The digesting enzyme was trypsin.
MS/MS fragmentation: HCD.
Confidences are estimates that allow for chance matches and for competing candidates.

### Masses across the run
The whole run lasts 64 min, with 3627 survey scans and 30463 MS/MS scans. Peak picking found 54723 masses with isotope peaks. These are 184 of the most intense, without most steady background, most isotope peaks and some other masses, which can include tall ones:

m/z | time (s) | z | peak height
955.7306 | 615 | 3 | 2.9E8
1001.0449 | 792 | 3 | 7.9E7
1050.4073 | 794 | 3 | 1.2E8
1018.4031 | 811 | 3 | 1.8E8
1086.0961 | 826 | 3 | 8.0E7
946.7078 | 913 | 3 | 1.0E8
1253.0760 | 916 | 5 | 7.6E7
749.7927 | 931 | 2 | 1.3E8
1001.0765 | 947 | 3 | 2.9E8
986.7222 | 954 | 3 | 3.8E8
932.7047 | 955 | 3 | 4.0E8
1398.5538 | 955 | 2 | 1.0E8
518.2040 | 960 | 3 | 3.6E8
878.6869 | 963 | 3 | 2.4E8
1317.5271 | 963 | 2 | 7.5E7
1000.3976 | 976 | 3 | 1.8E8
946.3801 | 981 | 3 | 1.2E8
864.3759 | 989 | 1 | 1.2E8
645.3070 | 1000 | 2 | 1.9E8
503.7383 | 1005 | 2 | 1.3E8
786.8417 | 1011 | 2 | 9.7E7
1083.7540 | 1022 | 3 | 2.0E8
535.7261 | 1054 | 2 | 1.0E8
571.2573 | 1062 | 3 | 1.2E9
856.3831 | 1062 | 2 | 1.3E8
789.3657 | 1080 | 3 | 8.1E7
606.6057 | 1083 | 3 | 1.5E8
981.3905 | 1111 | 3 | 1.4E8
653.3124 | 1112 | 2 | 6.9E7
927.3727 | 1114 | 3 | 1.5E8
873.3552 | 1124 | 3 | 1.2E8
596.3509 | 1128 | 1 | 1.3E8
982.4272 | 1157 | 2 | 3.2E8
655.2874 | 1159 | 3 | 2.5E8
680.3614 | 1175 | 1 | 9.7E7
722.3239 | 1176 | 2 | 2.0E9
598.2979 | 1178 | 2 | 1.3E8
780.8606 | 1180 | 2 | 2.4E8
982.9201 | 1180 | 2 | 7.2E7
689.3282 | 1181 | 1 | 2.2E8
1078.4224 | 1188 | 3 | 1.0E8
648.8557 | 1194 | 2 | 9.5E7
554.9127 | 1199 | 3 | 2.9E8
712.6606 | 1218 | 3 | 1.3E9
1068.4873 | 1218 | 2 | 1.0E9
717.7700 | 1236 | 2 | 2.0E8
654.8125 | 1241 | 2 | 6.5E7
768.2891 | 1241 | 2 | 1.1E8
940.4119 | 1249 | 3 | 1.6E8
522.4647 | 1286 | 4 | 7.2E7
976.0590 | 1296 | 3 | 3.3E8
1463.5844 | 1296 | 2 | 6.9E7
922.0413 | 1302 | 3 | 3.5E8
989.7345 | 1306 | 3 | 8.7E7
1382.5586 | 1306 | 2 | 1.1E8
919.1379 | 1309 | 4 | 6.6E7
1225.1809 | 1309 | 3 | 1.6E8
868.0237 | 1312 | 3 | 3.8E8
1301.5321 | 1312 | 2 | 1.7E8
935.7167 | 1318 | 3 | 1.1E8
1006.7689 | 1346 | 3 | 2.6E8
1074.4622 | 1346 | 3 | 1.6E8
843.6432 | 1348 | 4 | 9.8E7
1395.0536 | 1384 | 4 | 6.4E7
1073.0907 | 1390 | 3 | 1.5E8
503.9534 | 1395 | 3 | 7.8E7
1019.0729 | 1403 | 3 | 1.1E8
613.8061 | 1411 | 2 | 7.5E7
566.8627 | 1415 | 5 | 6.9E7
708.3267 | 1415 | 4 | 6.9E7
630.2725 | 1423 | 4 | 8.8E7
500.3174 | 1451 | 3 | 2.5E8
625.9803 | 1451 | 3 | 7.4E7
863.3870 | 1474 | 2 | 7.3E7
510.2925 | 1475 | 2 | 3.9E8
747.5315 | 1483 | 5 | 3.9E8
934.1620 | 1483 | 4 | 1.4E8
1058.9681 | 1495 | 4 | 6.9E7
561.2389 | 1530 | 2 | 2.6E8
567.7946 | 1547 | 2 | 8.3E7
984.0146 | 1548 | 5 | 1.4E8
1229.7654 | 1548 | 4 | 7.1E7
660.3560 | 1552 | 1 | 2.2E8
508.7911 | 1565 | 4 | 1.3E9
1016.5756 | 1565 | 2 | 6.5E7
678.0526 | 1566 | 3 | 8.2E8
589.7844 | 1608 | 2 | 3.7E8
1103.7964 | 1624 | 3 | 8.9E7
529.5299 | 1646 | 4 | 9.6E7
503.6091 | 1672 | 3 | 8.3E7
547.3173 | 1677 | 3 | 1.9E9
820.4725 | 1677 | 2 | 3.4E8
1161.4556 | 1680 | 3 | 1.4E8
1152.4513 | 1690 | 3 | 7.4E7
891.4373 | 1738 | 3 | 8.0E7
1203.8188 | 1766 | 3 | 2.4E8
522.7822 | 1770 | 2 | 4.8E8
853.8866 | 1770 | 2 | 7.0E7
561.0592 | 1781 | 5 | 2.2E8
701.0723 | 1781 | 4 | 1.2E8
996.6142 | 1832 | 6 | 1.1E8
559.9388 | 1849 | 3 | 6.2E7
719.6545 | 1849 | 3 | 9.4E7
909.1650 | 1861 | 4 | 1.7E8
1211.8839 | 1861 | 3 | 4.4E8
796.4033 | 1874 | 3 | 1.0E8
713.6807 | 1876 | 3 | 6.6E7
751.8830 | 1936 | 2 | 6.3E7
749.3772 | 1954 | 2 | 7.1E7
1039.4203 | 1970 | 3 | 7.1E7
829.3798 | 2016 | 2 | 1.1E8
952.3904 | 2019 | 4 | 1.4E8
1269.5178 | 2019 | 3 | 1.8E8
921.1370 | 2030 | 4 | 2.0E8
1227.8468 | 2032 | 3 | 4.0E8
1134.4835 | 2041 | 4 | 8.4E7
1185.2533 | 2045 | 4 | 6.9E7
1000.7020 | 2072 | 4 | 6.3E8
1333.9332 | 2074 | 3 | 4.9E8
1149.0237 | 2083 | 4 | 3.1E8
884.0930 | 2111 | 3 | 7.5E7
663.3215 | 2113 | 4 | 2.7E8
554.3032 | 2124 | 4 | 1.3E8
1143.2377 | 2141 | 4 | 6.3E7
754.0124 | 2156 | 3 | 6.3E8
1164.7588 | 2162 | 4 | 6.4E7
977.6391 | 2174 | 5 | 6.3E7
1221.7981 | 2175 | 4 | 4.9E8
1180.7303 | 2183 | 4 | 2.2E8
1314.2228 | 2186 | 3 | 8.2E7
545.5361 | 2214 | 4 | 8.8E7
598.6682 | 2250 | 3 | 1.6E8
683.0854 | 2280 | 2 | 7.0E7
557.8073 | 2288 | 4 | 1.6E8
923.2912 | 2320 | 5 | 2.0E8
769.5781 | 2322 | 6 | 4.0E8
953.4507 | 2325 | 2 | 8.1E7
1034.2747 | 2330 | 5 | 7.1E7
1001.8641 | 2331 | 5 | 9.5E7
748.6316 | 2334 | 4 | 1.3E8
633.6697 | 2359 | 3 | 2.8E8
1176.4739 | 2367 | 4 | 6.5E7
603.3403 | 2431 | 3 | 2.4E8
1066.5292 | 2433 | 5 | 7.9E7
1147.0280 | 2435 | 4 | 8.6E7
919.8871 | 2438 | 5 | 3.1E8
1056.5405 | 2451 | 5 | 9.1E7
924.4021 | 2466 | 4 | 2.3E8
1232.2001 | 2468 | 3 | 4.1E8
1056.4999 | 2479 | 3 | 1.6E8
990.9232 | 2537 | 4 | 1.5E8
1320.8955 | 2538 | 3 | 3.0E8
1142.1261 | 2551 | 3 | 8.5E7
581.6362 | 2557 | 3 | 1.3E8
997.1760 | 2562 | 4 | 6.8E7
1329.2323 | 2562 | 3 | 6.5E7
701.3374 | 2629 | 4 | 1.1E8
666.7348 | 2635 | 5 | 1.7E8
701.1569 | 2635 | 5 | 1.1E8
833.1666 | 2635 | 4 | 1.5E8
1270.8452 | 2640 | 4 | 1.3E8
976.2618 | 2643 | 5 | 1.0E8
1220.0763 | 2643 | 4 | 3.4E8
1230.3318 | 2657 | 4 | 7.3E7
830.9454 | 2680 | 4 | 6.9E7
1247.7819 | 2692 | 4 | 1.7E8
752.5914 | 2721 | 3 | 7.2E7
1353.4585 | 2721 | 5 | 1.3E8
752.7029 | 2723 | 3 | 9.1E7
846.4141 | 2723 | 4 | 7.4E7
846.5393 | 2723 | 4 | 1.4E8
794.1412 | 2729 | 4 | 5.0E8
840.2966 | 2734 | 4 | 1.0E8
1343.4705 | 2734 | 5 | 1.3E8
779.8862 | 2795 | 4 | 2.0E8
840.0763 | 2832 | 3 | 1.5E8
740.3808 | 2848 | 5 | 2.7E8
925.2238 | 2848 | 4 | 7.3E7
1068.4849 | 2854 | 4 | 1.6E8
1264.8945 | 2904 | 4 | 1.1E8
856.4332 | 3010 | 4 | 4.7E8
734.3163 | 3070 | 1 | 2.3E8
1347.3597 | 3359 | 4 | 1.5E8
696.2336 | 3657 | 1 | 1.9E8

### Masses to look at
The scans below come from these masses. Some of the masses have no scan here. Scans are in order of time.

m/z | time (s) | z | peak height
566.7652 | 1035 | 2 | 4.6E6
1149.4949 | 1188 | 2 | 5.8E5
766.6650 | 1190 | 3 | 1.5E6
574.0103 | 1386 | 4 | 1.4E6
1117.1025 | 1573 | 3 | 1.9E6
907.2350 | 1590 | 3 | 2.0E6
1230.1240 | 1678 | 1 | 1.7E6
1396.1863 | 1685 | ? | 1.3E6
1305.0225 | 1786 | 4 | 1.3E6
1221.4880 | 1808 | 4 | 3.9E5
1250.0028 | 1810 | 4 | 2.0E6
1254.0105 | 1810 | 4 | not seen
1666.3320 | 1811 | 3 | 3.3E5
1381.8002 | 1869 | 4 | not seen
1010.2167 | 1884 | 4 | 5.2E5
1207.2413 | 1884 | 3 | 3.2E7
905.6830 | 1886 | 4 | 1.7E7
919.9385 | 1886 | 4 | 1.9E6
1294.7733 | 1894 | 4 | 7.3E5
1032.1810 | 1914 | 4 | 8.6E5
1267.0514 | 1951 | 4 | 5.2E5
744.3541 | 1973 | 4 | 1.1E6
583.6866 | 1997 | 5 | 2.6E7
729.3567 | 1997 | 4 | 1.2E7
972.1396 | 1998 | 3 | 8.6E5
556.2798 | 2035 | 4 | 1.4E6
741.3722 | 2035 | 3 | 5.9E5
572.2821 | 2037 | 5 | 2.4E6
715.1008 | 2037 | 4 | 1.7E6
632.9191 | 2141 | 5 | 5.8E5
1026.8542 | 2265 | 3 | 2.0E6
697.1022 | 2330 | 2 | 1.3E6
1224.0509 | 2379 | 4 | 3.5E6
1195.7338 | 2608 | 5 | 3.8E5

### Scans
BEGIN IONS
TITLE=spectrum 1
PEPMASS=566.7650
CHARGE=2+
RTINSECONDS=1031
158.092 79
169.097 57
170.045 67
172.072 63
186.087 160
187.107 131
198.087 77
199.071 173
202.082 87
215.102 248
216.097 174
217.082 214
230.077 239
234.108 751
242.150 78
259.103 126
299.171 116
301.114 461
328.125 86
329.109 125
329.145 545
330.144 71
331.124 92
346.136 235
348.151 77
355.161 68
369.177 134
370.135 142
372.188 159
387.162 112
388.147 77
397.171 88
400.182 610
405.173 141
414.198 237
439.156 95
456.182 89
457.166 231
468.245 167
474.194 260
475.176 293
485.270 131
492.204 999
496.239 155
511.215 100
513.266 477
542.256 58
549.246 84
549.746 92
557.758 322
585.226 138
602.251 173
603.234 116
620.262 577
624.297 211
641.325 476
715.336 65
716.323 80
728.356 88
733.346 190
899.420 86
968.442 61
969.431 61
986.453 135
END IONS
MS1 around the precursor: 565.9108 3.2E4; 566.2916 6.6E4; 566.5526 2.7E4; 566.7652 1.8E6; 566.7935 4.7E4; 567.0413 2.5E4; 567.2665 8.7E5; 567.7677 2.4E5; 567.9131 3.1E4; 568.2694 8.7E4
Peptide call: VDNALQSGNSQ
Confidence: 99%
Labelled peaks: internal-NA-CO at 158.09; internal-GN at 172.07; internal-NA at 186.09; a2 at 187.11; internal-NS at 202.08; b2 at 215.10; y2-H2O at 216.10; y2-NH3 at 217.08; internal-DN at 230.08; y2 at 234.11; internal-LQ at 242.15; internal-SGN at 259.10; internal-NAL at 299.17; internal-DNA at 301.11; b3 at 329.15; y3-H2O at 330.14; y3-NH3 at 331.12; internal-SGNS at 346.14; y3 at 348.15; a4 at 372.19; y4-H2O at 387.16; y4-NH3 at 388.15; b4 at 400.18; y4 at 405.17; internal-DNAL at 414.20; y5-H2O at 474.19; y5-NH3 at 475.18; a5 at 485.27; y5 at 492.20; b5-NH3 at 496.24; b5 at 513.27; p-H2O++ at 557.76; y6-H2O at 602.25; y6-NH3 at 603.23; y6 at 620.26; b6-NH3 at 624.30; b6 at 641.33; y7-H2O at 715.34; y7-NH3 at 716.32; b7 at 728.36; y7 at 733.35; b9 at 899.42; b10-H2O at 968.44; b10-NH3 at 969.43; b10 at 986.45

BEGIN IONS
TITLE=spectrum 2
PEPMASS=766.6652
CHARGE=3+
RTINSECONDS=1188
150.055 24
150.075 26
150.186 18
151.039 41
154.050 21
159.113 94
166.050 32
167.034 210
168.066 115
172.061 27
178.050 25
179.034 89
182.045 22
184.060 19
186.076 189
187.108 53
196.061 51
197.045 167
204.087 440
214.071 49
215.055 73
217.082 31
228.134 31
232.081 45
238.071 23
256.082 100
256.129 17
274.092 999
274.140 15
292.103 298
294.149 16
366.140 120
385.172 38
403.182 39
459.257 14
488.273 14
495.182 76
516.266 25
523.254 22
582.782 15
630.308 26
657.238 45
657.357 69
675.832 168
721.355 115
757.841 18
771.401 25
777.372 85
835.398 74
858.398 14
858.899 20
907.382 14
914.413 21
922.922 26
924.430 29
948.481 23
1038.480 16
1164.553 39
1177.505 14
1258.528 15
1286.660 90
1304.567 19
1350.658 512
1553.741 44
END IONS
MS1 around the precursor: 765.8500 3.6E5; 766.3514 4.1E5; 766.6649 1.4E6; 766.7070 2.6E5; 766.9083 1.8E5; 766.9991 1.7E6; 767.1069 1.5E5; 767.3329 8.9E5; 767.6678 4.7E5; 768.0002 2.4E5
Peptide call: SVSEINPTTQM[+15.9949]K with O-linked sugar of composition HexNAc1Hex1NeuAc2 (+947.323 Da); the site is not settled
Confidence: 90%
Labelled peaks: a2 at 159.11; HexNAc-2H2O oxonium at 168.07; HexNAc-H2O oxonium at 186.08; b2 at 187.11; HexNAc oxonium at 204.09; internal-SE at 217.08; internal-IN at 228.13; b3-H2O at 256.13; NeuAc-H2O oxonium at 274.09; b3 at 274.14; NeuAc oxonium at 292.10; y2 at 294.15; HexHexNAc oxonium at 366.14; b4-H2O at 385.17; b4 at 403.18; y4-CH4SO at 459.26; a5 at 488.27; b5 at 516.27; y4 at 523.25; y10++ at 582.78; b6 at 630.31; HexHexNAcNeuAc oxonium at 657.24; y6-CH4SO at 657.36; Y0++ at 675.83; y6 at 721.36; y7-CH4SO at 771.40; Y1++ at 777.37; y7 at 835.40; y8 at 948.48; y10 at 1164.55; Y0 at 1350.66; Y1 at 1553.74

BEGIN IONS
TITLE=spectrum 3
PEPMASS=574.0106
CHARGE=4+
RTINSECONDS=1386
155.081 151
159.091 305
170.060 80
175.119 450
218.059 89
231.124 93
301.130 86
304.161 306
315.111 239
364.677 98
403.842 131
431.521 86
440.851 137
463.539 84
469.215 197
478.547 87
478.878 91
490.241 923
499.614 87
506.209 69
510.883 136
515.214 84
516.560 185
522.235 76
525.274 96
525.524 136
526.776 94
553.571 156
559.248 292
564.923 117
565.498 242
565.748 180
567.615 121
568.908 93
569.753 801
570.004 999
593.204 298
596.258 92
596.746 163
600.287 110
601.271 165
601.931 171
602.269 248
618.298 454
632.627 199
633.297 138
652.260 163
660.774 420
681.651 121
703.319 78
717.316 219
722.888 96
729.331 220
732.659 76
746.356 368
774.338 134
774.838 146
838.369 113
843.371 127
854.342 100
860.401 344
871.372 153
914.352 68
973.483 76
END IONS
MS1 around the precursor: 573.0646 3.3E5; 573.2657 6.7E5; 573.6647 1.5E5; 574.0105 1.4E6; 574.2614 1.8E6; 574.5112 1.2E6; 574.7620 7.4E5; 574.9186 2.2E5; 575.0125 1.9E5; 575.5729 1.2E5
Peptide call: PGC[+57.0215]YDNGKHYQINQQWER
Confidence: 99%
Labelled peaks: b2 at 155.08; immonium W at 159.09; y1 at 175.12; internal-GC[+57.0215] at 218.06; internal-HY at 301.13; y2 at 304.16; b3 at 315.11; y5-H2O++ at 364.68; b11+++ at 440.85; b12+++ at 478.55; b12+++ iso1 at 478.88; y3 at 490.24; b9-H2O++ at 506.21; b9++ at 515.21; b13+++ at 516.56; b14+++ at 559.25; y13+++ at 567.62; p-NH3++++ at 569.75; p-NH3++++ iso1 at 570.00; b5 at 593.20; b10++ at 596.75; y4-H2O at 600.29; y4-NH3 at 601.27; b15+++ at 601.93; b15+++ iso1 at 602.27; y4 at 618.30; b11-NH3++ at 652.26; b11++ at 660.77; b12++ at 717.32; y5-NH3 at 729.33; y17+++ at 732.66; y5 at 746.36; b13++ at 774.34; b13++ iso1 at 774.84; b14++ at 838.37; y6-NH3 at 843.37; y6 at 860.40; y7 at 973.48

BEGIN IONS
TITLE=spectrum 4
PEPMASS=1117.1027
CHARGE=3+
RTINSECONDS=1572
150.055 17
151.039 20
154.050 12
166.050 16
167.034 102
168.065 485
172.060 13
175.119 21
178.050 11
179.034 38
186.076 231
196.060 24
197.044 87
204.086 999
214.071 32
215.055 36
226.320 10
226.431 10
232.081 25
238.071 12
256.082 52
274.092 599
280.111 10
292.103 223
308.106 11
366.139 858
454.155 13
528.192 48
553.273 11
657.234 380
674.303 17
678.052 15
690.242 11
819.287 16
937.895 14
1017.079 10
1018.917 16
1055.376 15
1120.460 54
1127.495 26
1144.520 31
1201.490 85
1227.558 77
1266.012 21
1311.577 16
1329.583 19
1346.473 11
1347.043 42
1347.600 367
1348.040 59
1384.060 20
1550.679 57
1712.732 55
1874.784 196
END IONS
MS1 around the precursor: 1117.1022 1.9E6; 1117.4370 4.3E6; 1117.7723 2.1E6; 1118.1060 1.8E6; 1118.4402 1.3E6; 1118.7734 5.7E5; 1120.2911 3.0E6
Peptide call: C[+57.0215]FLGN[+2204.7724]GTGYR
Confidence: 90%
Labelled peaks: HexNAc-2H2O oxonium at 168.07; y1 at 175.12; HexNAc-H2O oxonium at 186.08; HexNAc oxonium at 204.09; NeuAc-H2O oxonium at 274.09; a2 at 280.11; NeuAc oxonium at 292.10; b2 at 308.11; HexHexNAc oxonium at 366.14; Hex2HexNAc oxonium at 528.19; y5 at 553.27; HexHexNAcNeuAc oxonium at 657.23; Y1++ at 674.30; Y4++ at 937.90; Y5++ at 1018.92; Y0 at 1144.52; Y1 at 1347.60; Y2 at 1550.68; Y3 at 1712.73; Y4 at 1874.78

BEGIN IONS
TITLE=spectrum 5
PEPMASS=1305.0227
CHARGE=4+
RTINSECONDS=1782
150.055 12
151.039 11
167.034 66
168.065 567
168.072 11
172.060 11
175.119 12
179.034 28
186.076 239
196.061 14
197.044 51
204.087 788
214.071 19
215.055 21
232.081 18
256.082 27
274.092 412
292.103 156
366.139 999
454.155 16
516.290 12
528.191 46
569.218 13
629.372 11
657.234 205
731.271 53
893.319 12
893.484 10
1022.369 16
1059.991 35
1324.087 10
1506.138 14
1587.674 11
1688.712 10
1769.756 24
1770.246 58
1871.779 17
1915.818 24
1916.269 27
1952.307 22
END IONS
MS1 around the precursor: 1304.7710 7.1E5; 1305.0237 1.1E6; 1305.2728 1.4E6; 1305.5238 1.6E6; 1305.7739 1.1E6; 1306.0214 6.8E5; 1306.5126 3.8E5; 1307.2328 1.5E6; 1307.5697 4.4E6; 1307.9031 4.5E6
Peptide call: unknown

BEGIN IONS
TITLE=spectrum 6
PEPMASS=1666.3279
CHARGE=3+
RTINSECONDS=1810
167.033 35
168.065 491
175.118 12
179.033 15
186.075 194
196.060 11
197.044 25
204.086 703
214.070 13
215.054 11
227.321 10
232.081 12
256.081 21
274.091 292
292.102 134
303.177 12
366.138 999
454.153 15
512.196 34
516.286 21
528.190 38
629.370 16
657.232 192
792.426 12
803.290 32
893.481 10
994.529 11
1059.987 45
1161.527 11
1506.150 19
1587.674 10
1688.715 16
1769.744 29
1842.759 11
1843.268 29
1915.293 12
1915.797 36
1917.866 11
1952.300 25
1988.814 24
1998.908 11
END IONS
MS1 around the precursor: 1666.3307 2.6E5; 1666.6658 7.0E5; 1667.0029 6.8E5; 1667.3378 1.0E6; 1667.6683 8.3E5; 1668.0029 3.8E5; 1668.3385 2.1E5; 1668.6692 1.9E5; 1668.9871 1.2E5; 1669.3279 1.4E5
Peptide call: QDQC[+57.0215]IYN[+3081.0947]TTYLNVQR
Confidence: 90%
Labelled peaks: HexNAc-2H2O oxonium at 168.07; y1 at 175.12; HexNAc-H2O oxonium at 186.08; HexNAc oxonium at 204.09; NeuAc-H2O oxonium at 274.09; NeuAc oxonium at 292.10; y2 at 303.18; HexHexNAc oxonium at 366.14; HexHexNAcFuc oxonium at 512.20; y4 at 516.29; Hex2HexNAc oxonium at 528.19; y5 at 629.37; HexHexNAcNeuAc oxonium at 657.23; y6 at 792.43; y7 at 893.48; y8 at 994.53; Y1++ at 1059.99; Y2++ at 1161.53

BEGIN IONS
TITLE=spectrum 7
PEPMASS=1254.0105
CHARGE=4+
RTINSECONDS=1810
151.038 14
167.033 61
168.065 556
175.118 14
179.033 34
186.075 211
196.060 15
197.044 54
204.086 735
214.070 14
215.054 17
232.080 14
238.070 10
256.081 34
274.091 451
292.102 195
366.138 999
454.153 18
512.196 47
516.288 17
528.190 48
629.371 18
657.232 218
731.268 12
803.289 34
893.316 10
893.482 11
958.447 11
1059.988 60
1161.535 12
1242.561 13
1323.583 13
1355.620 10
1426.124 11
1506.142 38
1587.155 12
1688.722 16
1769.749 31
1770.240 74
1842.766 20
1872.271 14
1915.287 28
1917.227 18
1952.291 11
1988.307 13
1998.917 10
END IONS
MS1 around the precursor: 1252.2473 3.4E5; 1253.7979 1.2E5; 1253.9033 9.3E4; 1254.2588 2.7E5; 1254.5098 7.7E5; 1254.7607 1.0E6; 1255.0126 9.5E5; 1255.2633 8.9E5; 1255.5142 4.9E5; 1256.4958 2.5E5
Peptide call: QDQC[+57.0215]IYNTTYLNVQR with an N-glycan of about 3097 Da, composition not settled
Confidence: 90%
Labelled peaks: HexNAc-2H2O oxonium at 168.07; y1 at 175.12; HexNAc-H2O oxonium at 186.08; HexNAc oxonium at 204.09; NeuAc-H2O oxonium at 274.09; NeuAc oxonium at 292.10; HexHexNAc oxonium at 366.14; y4 at 516.29; Hex2HexNAc oxonium at 528.19; y5 at 629.37; HexHexNAcNeuAc oxonium at 657.23; y7 at 893.48; Y0++ at 958.45; Y1++ at 1059.99; Y2++ at 1161.54; Y3++ at 1242.56; Y4++ at 1323.58

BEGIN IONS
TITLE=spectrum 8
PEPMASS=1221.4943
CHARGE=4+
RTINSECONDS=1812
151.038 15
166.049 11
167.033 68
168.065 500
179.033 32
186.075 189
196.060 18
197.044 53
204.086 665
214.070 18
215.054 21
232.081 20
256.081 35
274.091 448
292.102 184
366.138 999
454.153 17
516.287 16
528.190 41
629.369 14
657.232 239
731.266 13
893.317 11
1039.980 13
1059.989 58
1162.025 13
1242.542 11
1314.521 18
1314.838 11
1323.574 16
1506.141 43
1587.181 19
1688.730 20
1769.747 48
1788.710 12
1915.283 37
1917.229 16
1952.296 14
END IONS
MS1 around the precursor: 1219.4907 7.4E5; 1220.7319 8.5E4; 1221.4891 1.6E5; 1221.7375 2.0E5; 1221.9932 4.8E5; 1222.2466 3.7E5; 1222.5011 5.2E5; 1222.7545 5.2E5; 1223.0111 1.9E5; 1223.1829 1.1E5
Peptide call: no peptide assigned

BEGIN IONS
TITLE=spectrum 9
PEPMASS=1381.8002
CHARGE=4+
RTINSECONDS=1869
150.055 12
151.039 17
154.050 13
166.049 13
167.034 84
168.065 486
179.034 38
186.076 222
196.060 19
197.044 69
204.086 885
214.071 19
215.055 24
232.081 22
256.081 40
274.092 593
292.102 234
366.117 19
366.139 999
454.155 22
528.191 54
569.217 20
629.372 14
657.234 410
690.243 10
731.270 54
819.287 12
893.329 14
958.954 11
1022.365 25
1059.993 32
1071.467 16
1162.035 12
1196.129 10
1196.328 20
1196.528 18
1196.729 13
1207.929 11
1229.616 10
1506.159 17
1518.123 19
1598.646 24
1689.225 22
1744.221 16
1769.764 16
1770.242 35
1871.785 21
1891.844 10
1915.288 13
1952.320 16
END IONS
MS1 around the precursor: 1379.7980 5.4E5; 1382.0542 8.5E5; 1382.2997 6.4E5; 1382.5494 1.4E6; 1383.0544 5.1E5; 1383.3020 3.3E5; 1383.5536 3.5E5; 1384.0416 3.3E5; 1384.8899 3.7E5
Peptide call: not identified

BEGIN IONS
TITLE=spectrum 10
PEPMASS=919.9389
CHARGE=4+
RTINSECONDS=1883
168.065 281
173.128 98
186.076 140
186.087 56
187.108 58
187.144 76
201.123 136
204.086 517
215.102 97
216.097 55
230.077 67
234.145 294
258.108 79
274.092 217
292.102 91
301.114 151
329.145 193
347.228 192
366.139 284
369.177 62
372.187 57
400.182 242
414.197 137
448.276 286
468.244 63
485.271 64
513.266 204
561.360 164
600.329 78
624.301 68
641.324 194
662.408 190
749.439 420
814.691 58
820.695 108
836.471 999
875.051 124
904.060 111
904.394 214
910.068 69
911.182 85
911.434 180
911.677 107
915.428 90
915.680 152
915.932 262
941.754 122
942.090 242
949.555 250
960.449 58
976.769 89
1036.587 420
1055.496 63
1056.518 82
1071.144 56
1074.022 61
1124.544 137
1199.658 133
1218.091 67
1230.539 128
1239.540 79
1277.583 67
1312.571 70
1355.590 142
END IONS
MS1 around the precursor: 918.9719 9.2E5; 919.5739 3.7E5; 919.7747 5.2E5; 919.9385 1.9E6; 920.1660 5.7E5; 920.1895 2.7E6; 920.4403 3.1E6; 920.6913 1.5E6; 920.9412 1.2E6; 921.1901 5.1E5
Peptide call: VDNALQSGNSQESVTEQDSK[+57.0215]DSTYSLSSTLTLSK
Confidence: 45%
Other candidates: VDNALQSGNSQESVTE[+57.0215]QDSKDSTYSLSSTLTLSK, probability 15%; VDNALQSGNSQESVTEQDSKD[+57.0215]STYSLSSTLTLSK, probability 10%; VDNALQSGNSQESVTEQD[+57.0215]SKDSTYSLSSTLTLSK, probability 5%; something else, probability 25%
These differ only in where the modification sits.
Labelled peaks, assuming the first: internal-VT-CO at 173.13; internal-NA at 186.09; a2 at 187.11; internal-VT at 201.12; b2 at 215.10; internal-QS at 216.10; internal-DN at 230.08; y2 at 234.15; internal-QE at 258.11; internal-DNA at 301.11; b3 at 329.15; y3 at 347.23; a4 at 372.19; b4 at 400.18; internal-DNAL at 414.20; y4 at 448.28; a5 at 485.27; b5 at 513.27; y5 at 561.36; y11++ at 600.33; b6-NH3 at 624.30; b6 at 641.32; y6 at 662.41; y7 at 749.44; y8 at 836.47; p-H2O++++ at 915.43; p-NH3++++ at 915.68; p-NH3++++ iso1 at 915.93; y9 at 949.56; y10 at 1036.59; y29+++ at 1055.50; y19++ at 1074.02; y20++ at 1124.54; y11 at 1199.66; b23-H2O++ at 1230.54; b23++ at 1239.54; b13-H2O at 1312.57; b25-H2O++ at 1355.59

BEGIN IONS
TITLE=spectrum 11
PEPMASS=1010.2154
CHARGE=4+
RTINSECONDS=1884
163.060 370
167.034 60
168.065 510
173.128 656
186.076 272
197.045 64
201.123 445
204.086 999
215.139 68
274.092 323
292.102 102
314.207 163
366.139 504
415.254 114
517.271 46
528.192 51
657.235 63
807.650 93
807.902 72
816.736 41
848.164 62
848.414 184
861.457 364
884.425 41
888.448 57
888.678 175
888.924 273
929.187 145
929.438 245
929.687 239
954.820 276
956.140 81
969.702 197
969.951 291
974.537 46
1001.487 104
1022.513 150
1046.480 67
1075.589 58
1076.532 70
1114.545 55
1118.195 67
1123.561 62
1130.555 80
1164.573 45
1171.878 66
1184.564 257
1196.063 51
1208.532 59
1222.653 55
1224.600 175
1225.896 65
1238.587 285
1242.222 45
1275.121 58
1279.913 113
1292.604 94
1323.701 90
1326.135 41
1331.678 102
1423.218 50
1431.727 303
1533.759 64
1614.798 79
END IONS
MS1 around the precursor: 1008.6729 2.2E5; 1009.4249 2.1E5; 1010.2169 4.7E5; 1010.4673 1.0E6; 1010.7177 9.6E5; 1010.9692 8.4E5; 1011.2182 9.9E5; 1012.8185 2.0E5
Peptide call: TVLTPATNHMGNVTFTIPANREFK, glycosylated (about 1378 Da of glycan, composition uncertain)
Confidence: 90%
Labelled peaks: HexNAc-2H2O oxonium at 168.07; a2 at 173.13; HexNAc-H2O oxonium at 186.08; b2 at 201.12; HexNAc oxonium at 204.09; internal-LT at 215.14; b3 at 314.21; HexHexNAc oxonium at 366.14; b4 at 415.25; Hex2HexNAc oxonium at 528.19; Y3++++ at 807.65; Y3++++ iso1 at 807.90; Y4++++ at 848.16; Y4++++ iso1 at 848.41; y7 at 861.46; Y5++++ at 888.68; Y5++++ iso1 at 888.92; Y1+++ at 954.82; y8 at 974.54; Y2+++ at 1022.51; y9 at 1075.59; Y3+++ at 1076.53; y20-NH3++ at 1114.55; b11 at 1123.56; Y4+++ at 1130.56; y21-H2O++ at 1164.57; Y5+++ at 1184.56; y10 at 1222.65; y11 at 1323.70; Y1++ at 1431.73

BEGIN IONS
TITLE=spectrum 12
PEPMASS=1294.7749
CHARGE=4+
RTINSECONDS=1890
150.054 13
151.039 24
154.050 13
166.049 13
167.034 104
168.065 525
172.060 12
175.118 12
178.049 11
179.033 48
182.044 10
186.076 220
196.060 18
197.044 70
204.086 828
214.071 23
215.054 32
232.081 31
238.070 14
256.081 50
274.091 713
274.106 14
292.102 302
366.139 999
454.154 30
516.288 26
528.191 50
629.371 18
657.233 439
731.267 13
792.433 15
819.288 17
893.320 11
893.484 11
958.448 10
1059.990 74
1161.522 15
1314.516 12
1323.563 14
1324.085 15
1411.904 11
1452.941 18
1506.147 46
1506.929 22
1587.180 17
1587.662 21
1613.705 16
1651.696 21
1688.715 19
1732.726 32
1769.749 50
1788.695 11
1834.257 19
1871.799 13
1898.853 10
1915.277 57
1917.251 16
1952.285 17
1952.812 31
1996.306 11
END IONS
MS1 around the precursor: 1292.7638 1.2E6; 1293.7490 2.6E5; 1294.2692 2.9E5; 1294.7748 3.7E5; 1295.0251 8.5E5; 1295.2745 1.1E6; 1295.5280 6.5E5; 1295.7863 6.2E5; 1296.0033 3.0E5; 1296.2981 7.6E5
Peptide call: QDQC[+57.0215]IYN[+3259.1425]TTYLNVQR with an M+1 precursor
Confidence: 90%
Labelled peaks: HexNAc-2H2O oxonium at 168.07; y1 at 175.12; HexNAc-H2O oxonium at 186.08; HexNAc oxonium at 204.09; NeuAc-H2O oxonium at 274.09; NeuAc oxonium at 292.10; HexHexNAc oxonium at 366.14; y4 at 516.29; Hex2HexNAc oxonium at 528.19; y5 at 629.37; HexHexNAcNeuAc oxonium at 657.23; y6 at 792.43; y7 at 893.48; Y0++ at 958.45; Y1++ at 1059.99; Y2++ at 1161.52

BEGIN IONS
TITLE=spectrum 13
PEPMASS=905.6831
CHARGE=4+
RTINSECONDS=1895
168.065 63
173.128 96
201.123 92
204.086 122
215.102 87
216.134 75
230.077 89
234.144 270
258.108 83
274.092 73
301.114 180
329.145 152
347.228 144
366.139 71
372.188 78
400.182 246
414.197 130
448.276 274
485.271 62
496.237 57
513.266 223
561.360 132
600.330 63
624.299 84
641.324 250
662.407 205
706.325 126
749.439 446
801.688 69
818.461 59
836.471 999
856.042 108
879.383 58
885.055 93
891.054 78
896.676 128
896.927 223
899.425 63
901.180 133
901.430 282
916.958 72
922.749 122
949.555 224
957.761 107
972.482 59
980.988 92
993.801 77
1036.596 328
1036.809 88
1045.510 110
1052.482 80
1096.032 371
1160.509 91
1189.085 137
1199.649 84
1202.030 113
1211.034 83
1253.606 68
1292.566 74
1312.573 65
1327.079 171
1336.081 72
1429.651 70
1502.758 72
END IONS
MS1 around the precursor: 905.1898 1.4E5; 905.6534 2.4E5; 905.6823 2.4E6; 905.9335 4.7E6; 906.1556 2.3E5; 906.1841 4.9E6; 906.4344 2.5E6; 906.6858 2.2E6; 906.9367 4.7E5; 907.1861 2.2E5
Compared with scan 1, the neutral mass is about 2487.19 Da heavier. Shared peaks include that scan's b2, b3, b4, b5, b6 and b9.
Peptide call: VDNALQSGNSQESVTEQDSKDSTYSLSSTLTLSK
Confidence: 99%
Labelled peaks: internal-VT-CO at 173.13; internal-VT at 201.12; b2 at 215.10; y2-H2O at 216.13; internal-DN at 230.08; y2 at 234.14; internal-QE at 258.11; internal-DNA at 301.11; b3 at 329.15; y3 at 347.23; a4 at 372.19; b4 at 400.18; internal-DNAL at 414.20; y4 at 448.28; a5 at 485.27; b5-NH3 at 496.24; b5 at 513.27; y5 at 561.36; y11++ at 600.33; b6-NH3 at 624.30; b6 at 641.32; y6 at 662.41; y7 at 749.44; y8-H2O at 818.46; y8 at 836.47; b9 at 899.43; p-H2O++++ at 901.18; p-NH3++++ at 901.43; y17++ at 916.96; y9 at 949.56; y18-NH3++ at 972.48; y18++ at 980.99; y28+++ at 993.80; y10 at 1036.60; y19++ at 1045.51; y20++ at 1096.03; b22++ at 1160.51; y22++ at 1189.09; y11 at 1199.65; b23-H2O++ at 1202.03; b23++ at 1211.03; y23++ at 1253.61; b24++ at 1292.57; b13-H2O at 1312.57; b25-H2O++ at 1327.08; b25++ at 1336.08; b14 at 1429.65; y14 at 1502.76

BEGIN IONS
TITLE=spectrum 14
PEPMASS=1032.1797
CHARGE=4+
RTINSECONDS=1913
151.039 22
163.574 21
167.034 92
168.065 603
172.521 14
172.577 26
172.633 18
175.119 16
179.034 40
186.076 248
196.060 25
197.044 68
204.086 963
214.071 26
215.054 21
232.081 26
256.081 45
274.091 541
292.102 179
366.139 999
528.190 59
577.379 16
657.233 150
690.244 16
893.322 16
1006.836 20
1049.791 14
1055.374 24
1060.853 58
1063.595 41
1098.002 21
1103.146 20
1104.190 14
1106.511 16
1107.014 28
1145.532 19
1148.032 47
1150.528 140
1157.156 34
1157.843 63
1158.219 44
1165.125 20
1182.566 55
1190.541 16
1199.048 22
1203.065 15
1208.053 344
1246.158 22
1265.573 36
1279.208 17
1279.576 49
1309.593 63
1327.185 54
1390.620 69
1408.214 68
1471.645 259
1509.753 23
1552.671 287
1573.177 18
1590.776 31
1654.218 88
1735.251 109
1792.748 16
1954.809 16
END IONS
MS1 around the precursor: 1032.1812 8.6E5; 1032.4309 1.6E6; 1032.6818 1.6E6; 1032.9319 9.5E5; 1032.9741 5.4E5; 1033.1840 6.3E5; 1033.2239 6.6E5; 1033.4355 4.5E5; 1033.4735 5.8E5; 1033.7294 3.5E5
Peptide call: unknown

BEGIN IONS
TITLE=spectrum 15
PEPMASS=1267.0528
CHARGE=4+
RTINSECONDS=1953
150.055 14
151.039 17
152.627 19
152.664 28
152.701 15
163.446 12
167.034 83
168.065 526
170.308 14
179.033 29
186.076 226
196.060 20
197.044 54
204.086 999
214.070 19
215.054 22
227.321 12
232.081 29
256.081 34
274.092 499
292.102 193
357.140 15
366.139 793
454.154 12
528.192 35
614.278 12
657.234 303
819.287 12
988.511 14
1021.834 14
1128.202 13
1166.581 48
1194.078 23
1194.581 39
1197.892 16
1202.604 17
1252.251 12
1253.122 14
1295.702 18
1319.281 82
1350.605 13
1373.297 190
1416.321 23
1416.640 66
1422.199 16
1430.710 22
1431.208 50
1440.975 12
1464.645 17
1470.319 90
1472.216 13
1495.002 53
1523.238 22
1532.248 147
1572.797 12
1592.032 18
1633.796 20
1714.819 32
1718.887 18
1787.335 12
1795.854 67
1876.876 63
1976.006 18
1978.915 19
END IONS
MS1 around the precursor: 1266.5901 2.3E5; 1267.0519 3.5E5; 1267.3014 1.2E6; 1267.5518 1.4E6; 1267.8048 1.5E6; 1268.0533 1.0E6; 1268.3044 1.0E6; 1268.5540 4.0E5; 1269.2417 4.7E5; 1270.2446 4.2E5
Peptide call: not identified

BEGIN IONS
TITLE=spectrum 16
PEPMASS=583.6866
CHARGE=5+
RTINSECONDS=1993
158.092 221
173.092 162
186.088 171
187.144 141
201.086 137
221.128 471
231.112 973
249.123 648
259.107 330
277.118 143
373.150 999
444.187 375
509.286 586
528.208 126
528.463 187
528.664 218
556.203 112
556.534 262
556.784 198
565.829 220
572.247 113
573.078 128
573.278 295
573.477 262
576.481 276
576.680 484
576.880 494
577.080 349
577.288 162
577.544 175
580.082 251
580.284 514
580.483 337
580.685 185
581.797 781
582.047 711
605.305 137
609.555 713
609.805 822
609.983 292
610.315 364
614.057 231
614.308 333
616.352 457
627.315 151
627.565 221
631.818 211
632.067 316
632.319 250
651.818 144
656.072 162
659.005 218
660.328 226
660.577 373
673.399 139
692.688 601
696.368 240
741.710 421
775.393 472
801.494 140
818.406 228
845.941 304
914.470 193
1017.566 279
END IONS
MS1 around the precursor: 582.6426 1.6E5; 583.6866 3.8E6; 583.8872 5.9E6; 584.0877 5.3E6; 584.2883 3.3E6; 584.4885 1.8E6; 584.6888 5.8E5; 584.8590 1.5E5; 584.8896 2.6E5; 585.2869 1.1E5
Peptide call: EFNAETFTFHADIC[+57.0215]TLSEKERQIK
Confidence: 99%
Labelled peaks: a2 at 249.12; b2-H2O at 259.11; b2 at 277.12; b3-H2O at 373.15; b4-H2O at 444.19; y8++ at 509.29; y22^5 at 528.46; y22^5 iso1 at 528.66; y9++ at 565.83; p-H2O^5 at 580.08; p-NH3^5 at 580.28; p-NH3^5 iso1 at 580.48; p-NH3^5 iso2 at 580.69; y15+++ at 609.98; y15+++ iso1 at 610.32; y10++ at 616.35; y16+++ at 659.01; y5 at 673.40; y17+++ at 692.69; y11++ at 696.37; y18+++ at 741.71; y19+++ at 775.39; y6 at 801.49; y20+++ at 818.41; y14++ at 845.94; y15++ at 914.47; y8 at 1017.57

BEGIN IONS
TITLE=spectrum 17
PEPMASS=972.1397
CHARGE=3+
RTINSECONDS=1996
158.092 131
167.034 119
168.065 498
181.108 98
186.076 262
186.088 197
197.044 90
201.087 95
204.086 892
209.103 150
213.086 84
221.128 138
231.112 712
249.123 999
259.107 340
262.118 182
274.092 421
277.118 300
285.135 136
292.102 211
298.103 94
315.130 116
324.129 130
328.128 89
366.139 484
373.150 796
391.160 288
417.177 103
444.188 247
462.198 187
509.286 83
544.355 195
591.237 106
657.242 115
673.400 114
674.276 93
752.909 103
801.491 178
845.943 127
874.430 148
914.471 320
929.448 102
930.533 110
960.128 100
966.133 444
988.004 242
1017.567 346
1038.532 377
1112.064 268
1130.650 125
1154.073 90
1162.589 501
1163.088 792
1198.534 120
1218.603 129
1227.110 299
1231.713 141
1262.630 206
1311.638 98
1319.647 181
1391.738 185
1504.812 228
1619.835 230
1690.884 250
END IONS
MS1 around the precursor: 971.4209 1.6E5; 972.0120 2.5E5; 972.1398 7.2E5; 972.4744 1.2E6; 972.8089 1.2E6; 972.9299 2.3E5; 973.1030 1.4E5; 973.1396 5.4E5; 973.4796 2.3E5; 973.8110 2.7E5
The same neutral mass as scan 16, in a different charge state and at about the same time. The peaks in common include scan 16's b2, y5, y6, y8, y8++, y14++ and y15++.
Peptide call: EFNAETFTFHADIC[+57.0215]TLSEKERQIK
Confidence: 99%
Labelled peaks: internal-NA-CO at 158.09; internal-HA-CO at 181.11; internal-NA at 186.09; internal-AE at 201.09; internal-HA at 209.10; a2 at 249.12; b2-H2O at 259.11; internal-FN at 262.12; b2 at 277.12; internal-FH at 285.14; internal-NAE at 315.13; internal-HAD at 324.13; b3-H2O at 373.15; b3 at 391.16; b4-H2O at 444.19; b4 at 462.20; y8++ at 509.29; y4 at 544.36; b5 at 591.24; y5 at 673.40; b6-H2O at 674.28; y12++ at 752.91; y6 at 801.49; y14++ at 845.94; y15++ at 914.47; y7 at 930.53; p-H2O+++ at 966.13; y16++ at 988.00; y8 at 1017.57; y17++ at 1038.53; y18++ at 1112.06; y9 at 1130.65; y19-NH3++ at 1154.07; y19++ at 1162.59; y19++ iso1 at 1163.09; y20-NH3++ at 1218.60; y20++ at 1227.11; y10 at 1231.71; y21++ at 1262.63; y22++ at 1319.65; y11 at 1391.74; y12 at 1504.81; y13 at 1619.84; y14 at 1690.88

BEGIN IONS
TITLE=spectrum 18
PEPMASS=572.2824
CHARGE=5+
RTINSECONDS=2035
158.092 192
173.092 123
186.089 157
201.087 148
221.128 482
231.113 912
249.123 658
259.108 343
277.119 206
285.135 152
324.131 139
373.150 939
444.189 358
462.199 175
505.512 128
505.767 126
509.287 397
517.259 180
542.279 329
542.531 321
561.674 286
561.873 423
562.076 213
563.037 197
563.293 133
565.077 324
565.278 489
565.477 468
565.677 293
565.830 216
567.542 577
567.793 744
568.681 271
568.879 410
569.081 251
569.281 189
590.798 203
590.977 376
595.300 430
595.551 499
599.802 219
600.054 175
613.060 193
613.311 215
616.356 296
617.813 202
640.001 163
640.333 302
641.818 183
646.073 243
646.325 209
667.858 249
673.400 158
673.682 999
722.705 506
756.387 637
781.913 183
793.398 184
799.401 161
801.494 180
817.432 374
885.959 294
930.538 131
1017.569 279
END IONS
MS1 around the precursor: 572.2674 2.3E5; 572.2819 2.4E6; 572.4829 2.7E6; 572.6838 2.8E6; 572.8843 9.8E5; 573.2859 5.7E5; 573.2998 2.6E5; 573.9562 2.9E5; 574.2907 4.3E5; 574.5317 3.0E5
Compared with scan 16, this peptide measures about 57.02 Da lighter. The peaks in common include that scan's b2, y5, y6, y8, y8++, y9++ and y10++. Moved by the same mass, divided by the ion's charge: scan 16's y11++ to 667.86, y14++ to 817.43, y15++ to 885.96, y15+++ to 590.98, y16+++ to 640.00.
Peptide call: EFNAETFTFHADICTLSEKERQIK
Confidence: 99%
Labelled peaks: internal-NA-CO at 158.09; internal-AE-CO at 173.09; internal-NA at 186.09; internal-AE at 201.09; a2 at 249.12; b2-H2O at 259.11; b2 at 277.12; internal-FH at 285.14; internal-HAD at 324.13; b3-H2O at 373.15; b4-H2O at 444.19; b4 at 462.20; y8++ at 509.29; y9++ at 565.83; p-H2O^5 at 568.68; p-NH3^5 at 568.88; p-NH3^5 iso1 at 569.08; p-NH3^5 iso2 at 569.28; y15+++ at 590.98; y10++ at 616.36; y16+++ at 640.00; y16+++ iso1 at 640.33; y11++ at 667.86; y5 at 673.40; y17+++ at 673.68; y18+++ at 722.71; y19+++ at 756.39; y13++ at 781.91; y20+++ at 799.40; y6 at 801.49; y14++ at 817.43; y15++ at 885.96; y7 at 930.54; y8 at 1017.57

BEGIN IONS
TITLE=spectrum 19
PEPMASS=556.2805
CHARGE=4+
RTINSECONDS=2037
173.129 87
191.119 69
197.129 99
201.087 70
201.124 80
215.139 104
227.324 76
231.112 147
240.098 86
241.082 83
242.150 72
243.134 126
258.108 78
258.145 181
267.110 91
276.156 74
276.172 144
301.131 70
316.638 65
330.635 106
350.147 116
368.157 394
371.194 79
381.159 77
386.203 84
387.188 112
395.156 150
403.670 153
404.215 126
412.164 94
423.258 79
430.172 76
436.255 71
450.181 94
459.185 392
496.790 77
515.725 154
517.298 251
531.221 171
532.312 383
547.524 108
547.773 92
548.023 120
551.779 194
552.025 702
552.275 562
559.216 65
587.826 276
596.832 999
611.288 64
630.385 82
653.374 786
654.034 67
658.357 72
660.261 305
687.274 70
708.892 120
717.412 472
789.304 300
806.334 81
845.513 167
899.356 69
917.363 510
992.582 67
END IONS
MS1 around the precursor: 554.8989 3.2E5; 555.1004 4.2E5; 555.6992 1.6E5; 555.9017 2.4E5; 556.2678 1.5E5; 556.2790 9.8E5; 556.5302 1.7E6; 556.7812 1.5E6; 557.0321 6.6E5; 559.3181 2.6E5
Peptide call: TEHYEEQIEAFKSIIQEK
Confidence: 99%
Labelled peaks: internal-SI-CO at 173.13; internal-EA at 201.09; internal-SI at 201.12; internal-IE-CO at 215.14; internal-EQ-H2O at 240.10; internal-QI at 242.15; internal-IE at 243.13; internal-EQ at 258.11; y2-H2O at 258.15; internal-EH at 267.11; y2 at 276.16; internal-FK at 276.17; internal-HY at 301.13; b5++ at 330.64; b3-H2O at 350.15; b3 at 368.16; internal-EQI at 371.19; y3-H2O at 386.20; y3-NH3 at 387.19; b6++ at 395.16; y3 at 404.22; internal-EHY-H2O at 412.16; y7++ at 423.26; internal-EHY at 430.17; b7-H2O++ at 450.18; b7++ at 459.19; y8++ at 496.79; b8++ at 515.73; y4 at 517.30; b4 at 531.22; y9++ at 532.31; p-H2O++++ at 551.78; p-NH3++++ at 552.03; p-NH3++++ iso1 at 552.28; internal-EHYE at 559.22; y10-H2O++ at 587.83; y10++ at 596.83; y5 at 630.39; y11++ at 653.37; b5 at 660.26; y12-NH3++ at 708.89; y6 at 717.41; b6 at 789.30; y7 at 845.51; b7-H2O at 899.36; b7 at 917.36; y8 at 992.58

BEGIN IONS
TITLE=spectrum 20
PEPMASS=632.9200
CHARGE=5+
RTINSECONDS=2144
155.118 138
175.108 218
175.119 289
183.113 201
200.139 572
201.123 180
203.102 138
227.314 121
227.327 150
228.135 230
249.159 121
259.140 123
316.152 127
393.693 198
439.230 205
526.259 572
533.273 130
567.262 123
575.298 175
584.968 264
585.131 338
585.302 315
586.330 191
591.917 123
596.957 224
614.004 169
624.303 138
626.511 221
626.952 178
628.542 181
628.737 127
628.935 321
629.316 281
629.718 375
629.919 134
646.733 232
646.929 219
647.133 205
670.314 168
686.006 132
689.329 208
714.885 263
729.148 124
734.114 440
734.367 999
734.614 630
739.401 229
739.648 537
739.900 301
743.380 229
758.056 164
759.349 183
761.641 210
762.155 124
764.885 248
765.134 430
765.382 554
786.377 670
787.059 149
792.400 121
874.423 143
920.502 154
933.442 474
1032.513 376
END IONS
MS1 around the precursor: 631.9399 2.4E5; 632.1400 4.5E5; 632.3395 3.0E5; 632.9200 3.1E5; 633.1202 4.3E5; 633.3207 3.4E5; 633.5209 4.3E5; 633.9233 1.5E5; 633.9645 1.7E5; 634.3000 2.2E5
Peptide call: NINQIKAYISMHSYSQHIVFPYSYTR
Confidence: 90%
Labelled peaks: y1 at 175.12; a2 at 200.14; b2 at 228.14; y2-NH3 at 259.14; y6++ at 393.69; y3 at 439.23; y4 at 526.26; p-H2O^5 at 629.32; y5 at 689.33; b19+++ at 743.38; y6 at 786.38; b20+++ at 792.40; y14++ at 874.42; y7 at 933.44; y8 at 1032.51

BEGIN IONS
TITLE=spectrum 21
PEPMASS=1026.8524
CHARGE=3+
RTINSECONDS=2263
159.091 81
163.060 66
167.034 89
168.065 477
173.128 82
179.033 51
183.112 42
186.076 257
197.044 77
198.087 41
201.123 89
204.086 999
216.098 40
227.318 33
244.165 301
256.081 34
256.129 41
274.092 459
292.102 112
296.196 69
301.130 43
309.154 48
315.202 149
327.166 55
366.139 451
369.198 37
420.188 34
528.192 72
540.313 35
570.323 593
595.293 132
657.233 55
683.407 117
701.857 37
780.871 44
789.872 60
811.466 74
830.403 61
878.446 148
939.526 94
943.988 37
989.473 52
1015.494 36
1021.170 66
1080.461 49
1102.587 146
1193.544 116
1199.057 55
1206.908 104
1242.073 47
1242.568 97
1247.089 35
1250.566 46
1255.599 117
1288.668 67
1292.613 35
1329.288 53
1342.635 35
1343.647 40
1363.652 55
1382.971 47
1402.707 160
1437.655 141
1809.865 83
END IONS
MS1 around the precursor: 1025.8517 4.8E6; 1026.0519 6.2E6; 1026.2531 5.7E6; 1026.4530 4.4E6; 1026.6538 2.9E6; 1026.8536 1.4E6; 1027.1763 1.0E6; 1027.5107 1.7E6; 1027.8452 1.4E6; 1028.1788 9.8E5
Peptide call: VTISC[+57.0215]SGSSSNIGNNAVNWYQQLPGKAPK with an M+1 precursor
Confidence: 50%
Other candidates: something else, probability 50%
Labelled peaks: immonium W at 159.09; a2 at 173.13; b2-H2O at 183.11; b2 at 201.12; y2 at 244.17; b3-H2O at 296.20; y3 at 315.20; b11 at 1080.46; b12 at 1193.54; b13 at 1250.57

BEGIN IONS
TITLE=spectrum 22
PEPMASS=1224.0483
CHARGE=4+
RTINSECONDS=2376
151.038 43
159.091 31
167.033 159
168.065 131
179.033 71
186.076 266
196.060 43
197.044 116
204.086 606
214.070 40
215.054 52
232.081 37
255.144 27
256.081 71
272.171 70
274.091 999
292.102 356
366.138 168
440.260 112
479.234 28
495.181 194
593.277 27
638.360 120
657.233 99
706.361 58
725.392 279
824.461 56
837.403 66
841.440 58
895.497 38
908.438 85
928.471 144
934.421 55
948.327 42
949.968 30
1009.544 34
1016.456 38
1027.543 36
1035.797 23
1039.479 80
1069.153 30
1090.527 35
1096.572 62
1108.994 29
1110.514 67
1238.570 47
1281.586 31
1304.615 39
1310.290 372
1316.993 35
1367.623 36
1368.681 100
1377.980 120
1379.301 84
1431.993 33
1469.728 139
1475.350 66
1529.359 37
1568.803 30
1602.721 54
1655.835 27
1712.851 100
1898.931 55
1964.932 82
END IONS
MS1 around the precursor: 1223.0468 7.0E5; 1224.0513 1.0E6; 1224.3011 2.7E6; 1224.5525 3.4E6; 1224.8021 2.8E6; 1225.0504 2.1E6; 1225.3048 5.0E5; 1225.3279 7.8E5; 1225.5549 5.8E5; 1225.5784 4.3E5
Peptide call: unassigned

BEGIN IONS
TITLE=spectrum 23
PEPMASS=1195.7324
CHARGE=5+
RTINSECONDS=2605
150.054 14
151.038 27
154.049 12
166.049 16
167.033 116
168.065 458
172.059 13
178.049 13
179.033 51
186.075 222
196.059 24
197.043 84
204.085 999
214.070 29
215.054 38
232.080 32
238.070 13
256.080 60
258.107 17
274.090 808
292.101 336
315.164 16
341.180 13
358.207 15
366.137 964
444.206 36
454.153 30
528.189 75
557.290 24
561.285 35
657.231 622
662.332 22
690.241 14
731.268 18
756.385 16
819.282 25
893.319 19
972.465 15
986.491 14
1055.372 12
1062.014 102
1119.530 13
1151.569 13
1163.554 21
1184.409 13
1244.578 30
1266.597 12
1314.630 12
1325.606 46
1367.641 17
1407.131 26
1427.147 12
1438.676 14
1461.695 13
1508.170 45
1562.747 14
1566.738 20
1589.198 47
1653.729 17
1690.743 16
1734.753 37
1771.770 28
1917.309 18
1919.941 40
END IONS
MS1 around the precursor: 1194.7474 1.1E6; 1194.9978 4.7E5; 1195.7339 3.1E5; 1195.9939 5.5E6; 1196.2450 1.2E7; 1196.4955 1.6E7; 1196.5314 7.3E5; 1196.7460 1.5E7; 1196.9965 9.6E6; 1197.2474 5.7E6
Peptide call: no confident match

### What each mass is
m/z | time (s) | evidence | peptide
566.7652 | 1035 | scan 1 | VDNALQSGNSQ
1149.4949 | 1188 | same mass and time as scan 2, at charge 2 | SVSEINPTTQM[+15.9949]K and O-linked sugar of composition HexNAc1Hex1NeuAc2 (+947.323 Da), position not fixed by the fragments
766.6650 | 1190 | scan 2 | SVSEINPTTQM[+15.9949]K plus O-linked sugar of composition HexNAc1Hex1NeuAc2 (+947.323 Da), site not determined
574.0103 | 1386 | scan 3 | PGC[+57.0215]YDNGKHYQINQQWER
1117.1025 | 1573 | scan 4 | C[+57.0215]FLGN[+2204.7724]GTGYR
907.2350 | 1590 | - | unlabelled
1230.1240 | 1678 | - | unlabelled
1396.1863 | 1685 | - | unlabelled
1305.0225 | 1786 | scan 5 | unlabelled
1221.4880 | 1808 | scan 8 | unlabelled
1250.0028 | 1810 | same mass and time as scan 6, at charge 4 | QDQC[+57.0215]IYN[+3081.0947]TTYLNVQR
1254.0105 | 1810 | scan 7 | QDQC[+57.0215]IYNTTYLNVQR with an N-glycan of about 3097 Da, composition not settled
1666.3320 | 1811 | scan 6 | QDQC[+57.0215]IYN[+3081.0947]TTYLNVQR
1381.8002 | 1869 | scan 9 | unlabelled
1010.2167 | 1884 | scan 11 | TVLTPATNHMGNVTFTIPANREFK with an N-glycan of about 1378 Da, composition not settled
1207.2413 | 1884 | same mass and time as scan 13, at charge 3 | VDNALQSGNSQESVTEQDSKDSTYSLSSTLTLSK
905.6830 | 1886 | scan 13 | VDNALQSGNSQESVTEQDSKDSTYSLSSTLTLSK
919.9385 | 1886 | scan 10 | VDNALQSGNSQESVTEQDSK[+57.0215]DSTYSLSSTLTLSK (only a guess)
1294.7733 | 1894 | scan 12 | QDQC[+57.0215]IYN[+3259.1425]TTYLNVQR with an M+1 precursor
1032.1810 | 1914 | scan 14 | unlabelled
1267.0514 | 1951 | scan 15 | unlabelled
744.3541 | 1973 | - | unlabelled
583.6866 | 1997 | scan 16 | EFNAETFTFHADIC[+57.0215]TLSEKERQIK
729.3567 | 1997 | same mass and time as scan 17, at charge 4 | EFNAETFTFHADIC[+57.0215]TLSEKERQIK
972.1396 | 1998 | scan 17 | EFNAETFTFHADIC[+57.0215]TLSEKERQIK
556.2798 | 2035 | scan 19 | TEHYEEQIEAFKSIIQEK
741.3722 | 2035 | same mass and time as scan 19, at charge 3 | TEHYEEQIEAFKSIIQEK
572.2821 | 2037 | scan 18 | EFNAETFTFHADICTLSEKERQIK
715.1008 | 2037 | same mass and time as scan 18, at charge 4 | EFNAETFTFHADICTLSEKERQIK
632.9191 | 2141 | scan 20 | NINQIKAYISMHSYSQHIVFPYSYTR
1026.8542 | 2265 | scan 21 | VTISC[+57.0215]SGSSSNIGNNAVNWYQQLPGKAPK with an M+1 precursor (uncertain)
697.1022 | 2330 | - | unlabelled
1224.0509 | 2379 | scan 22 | unlabelled
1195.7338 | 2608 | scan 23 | unlabelled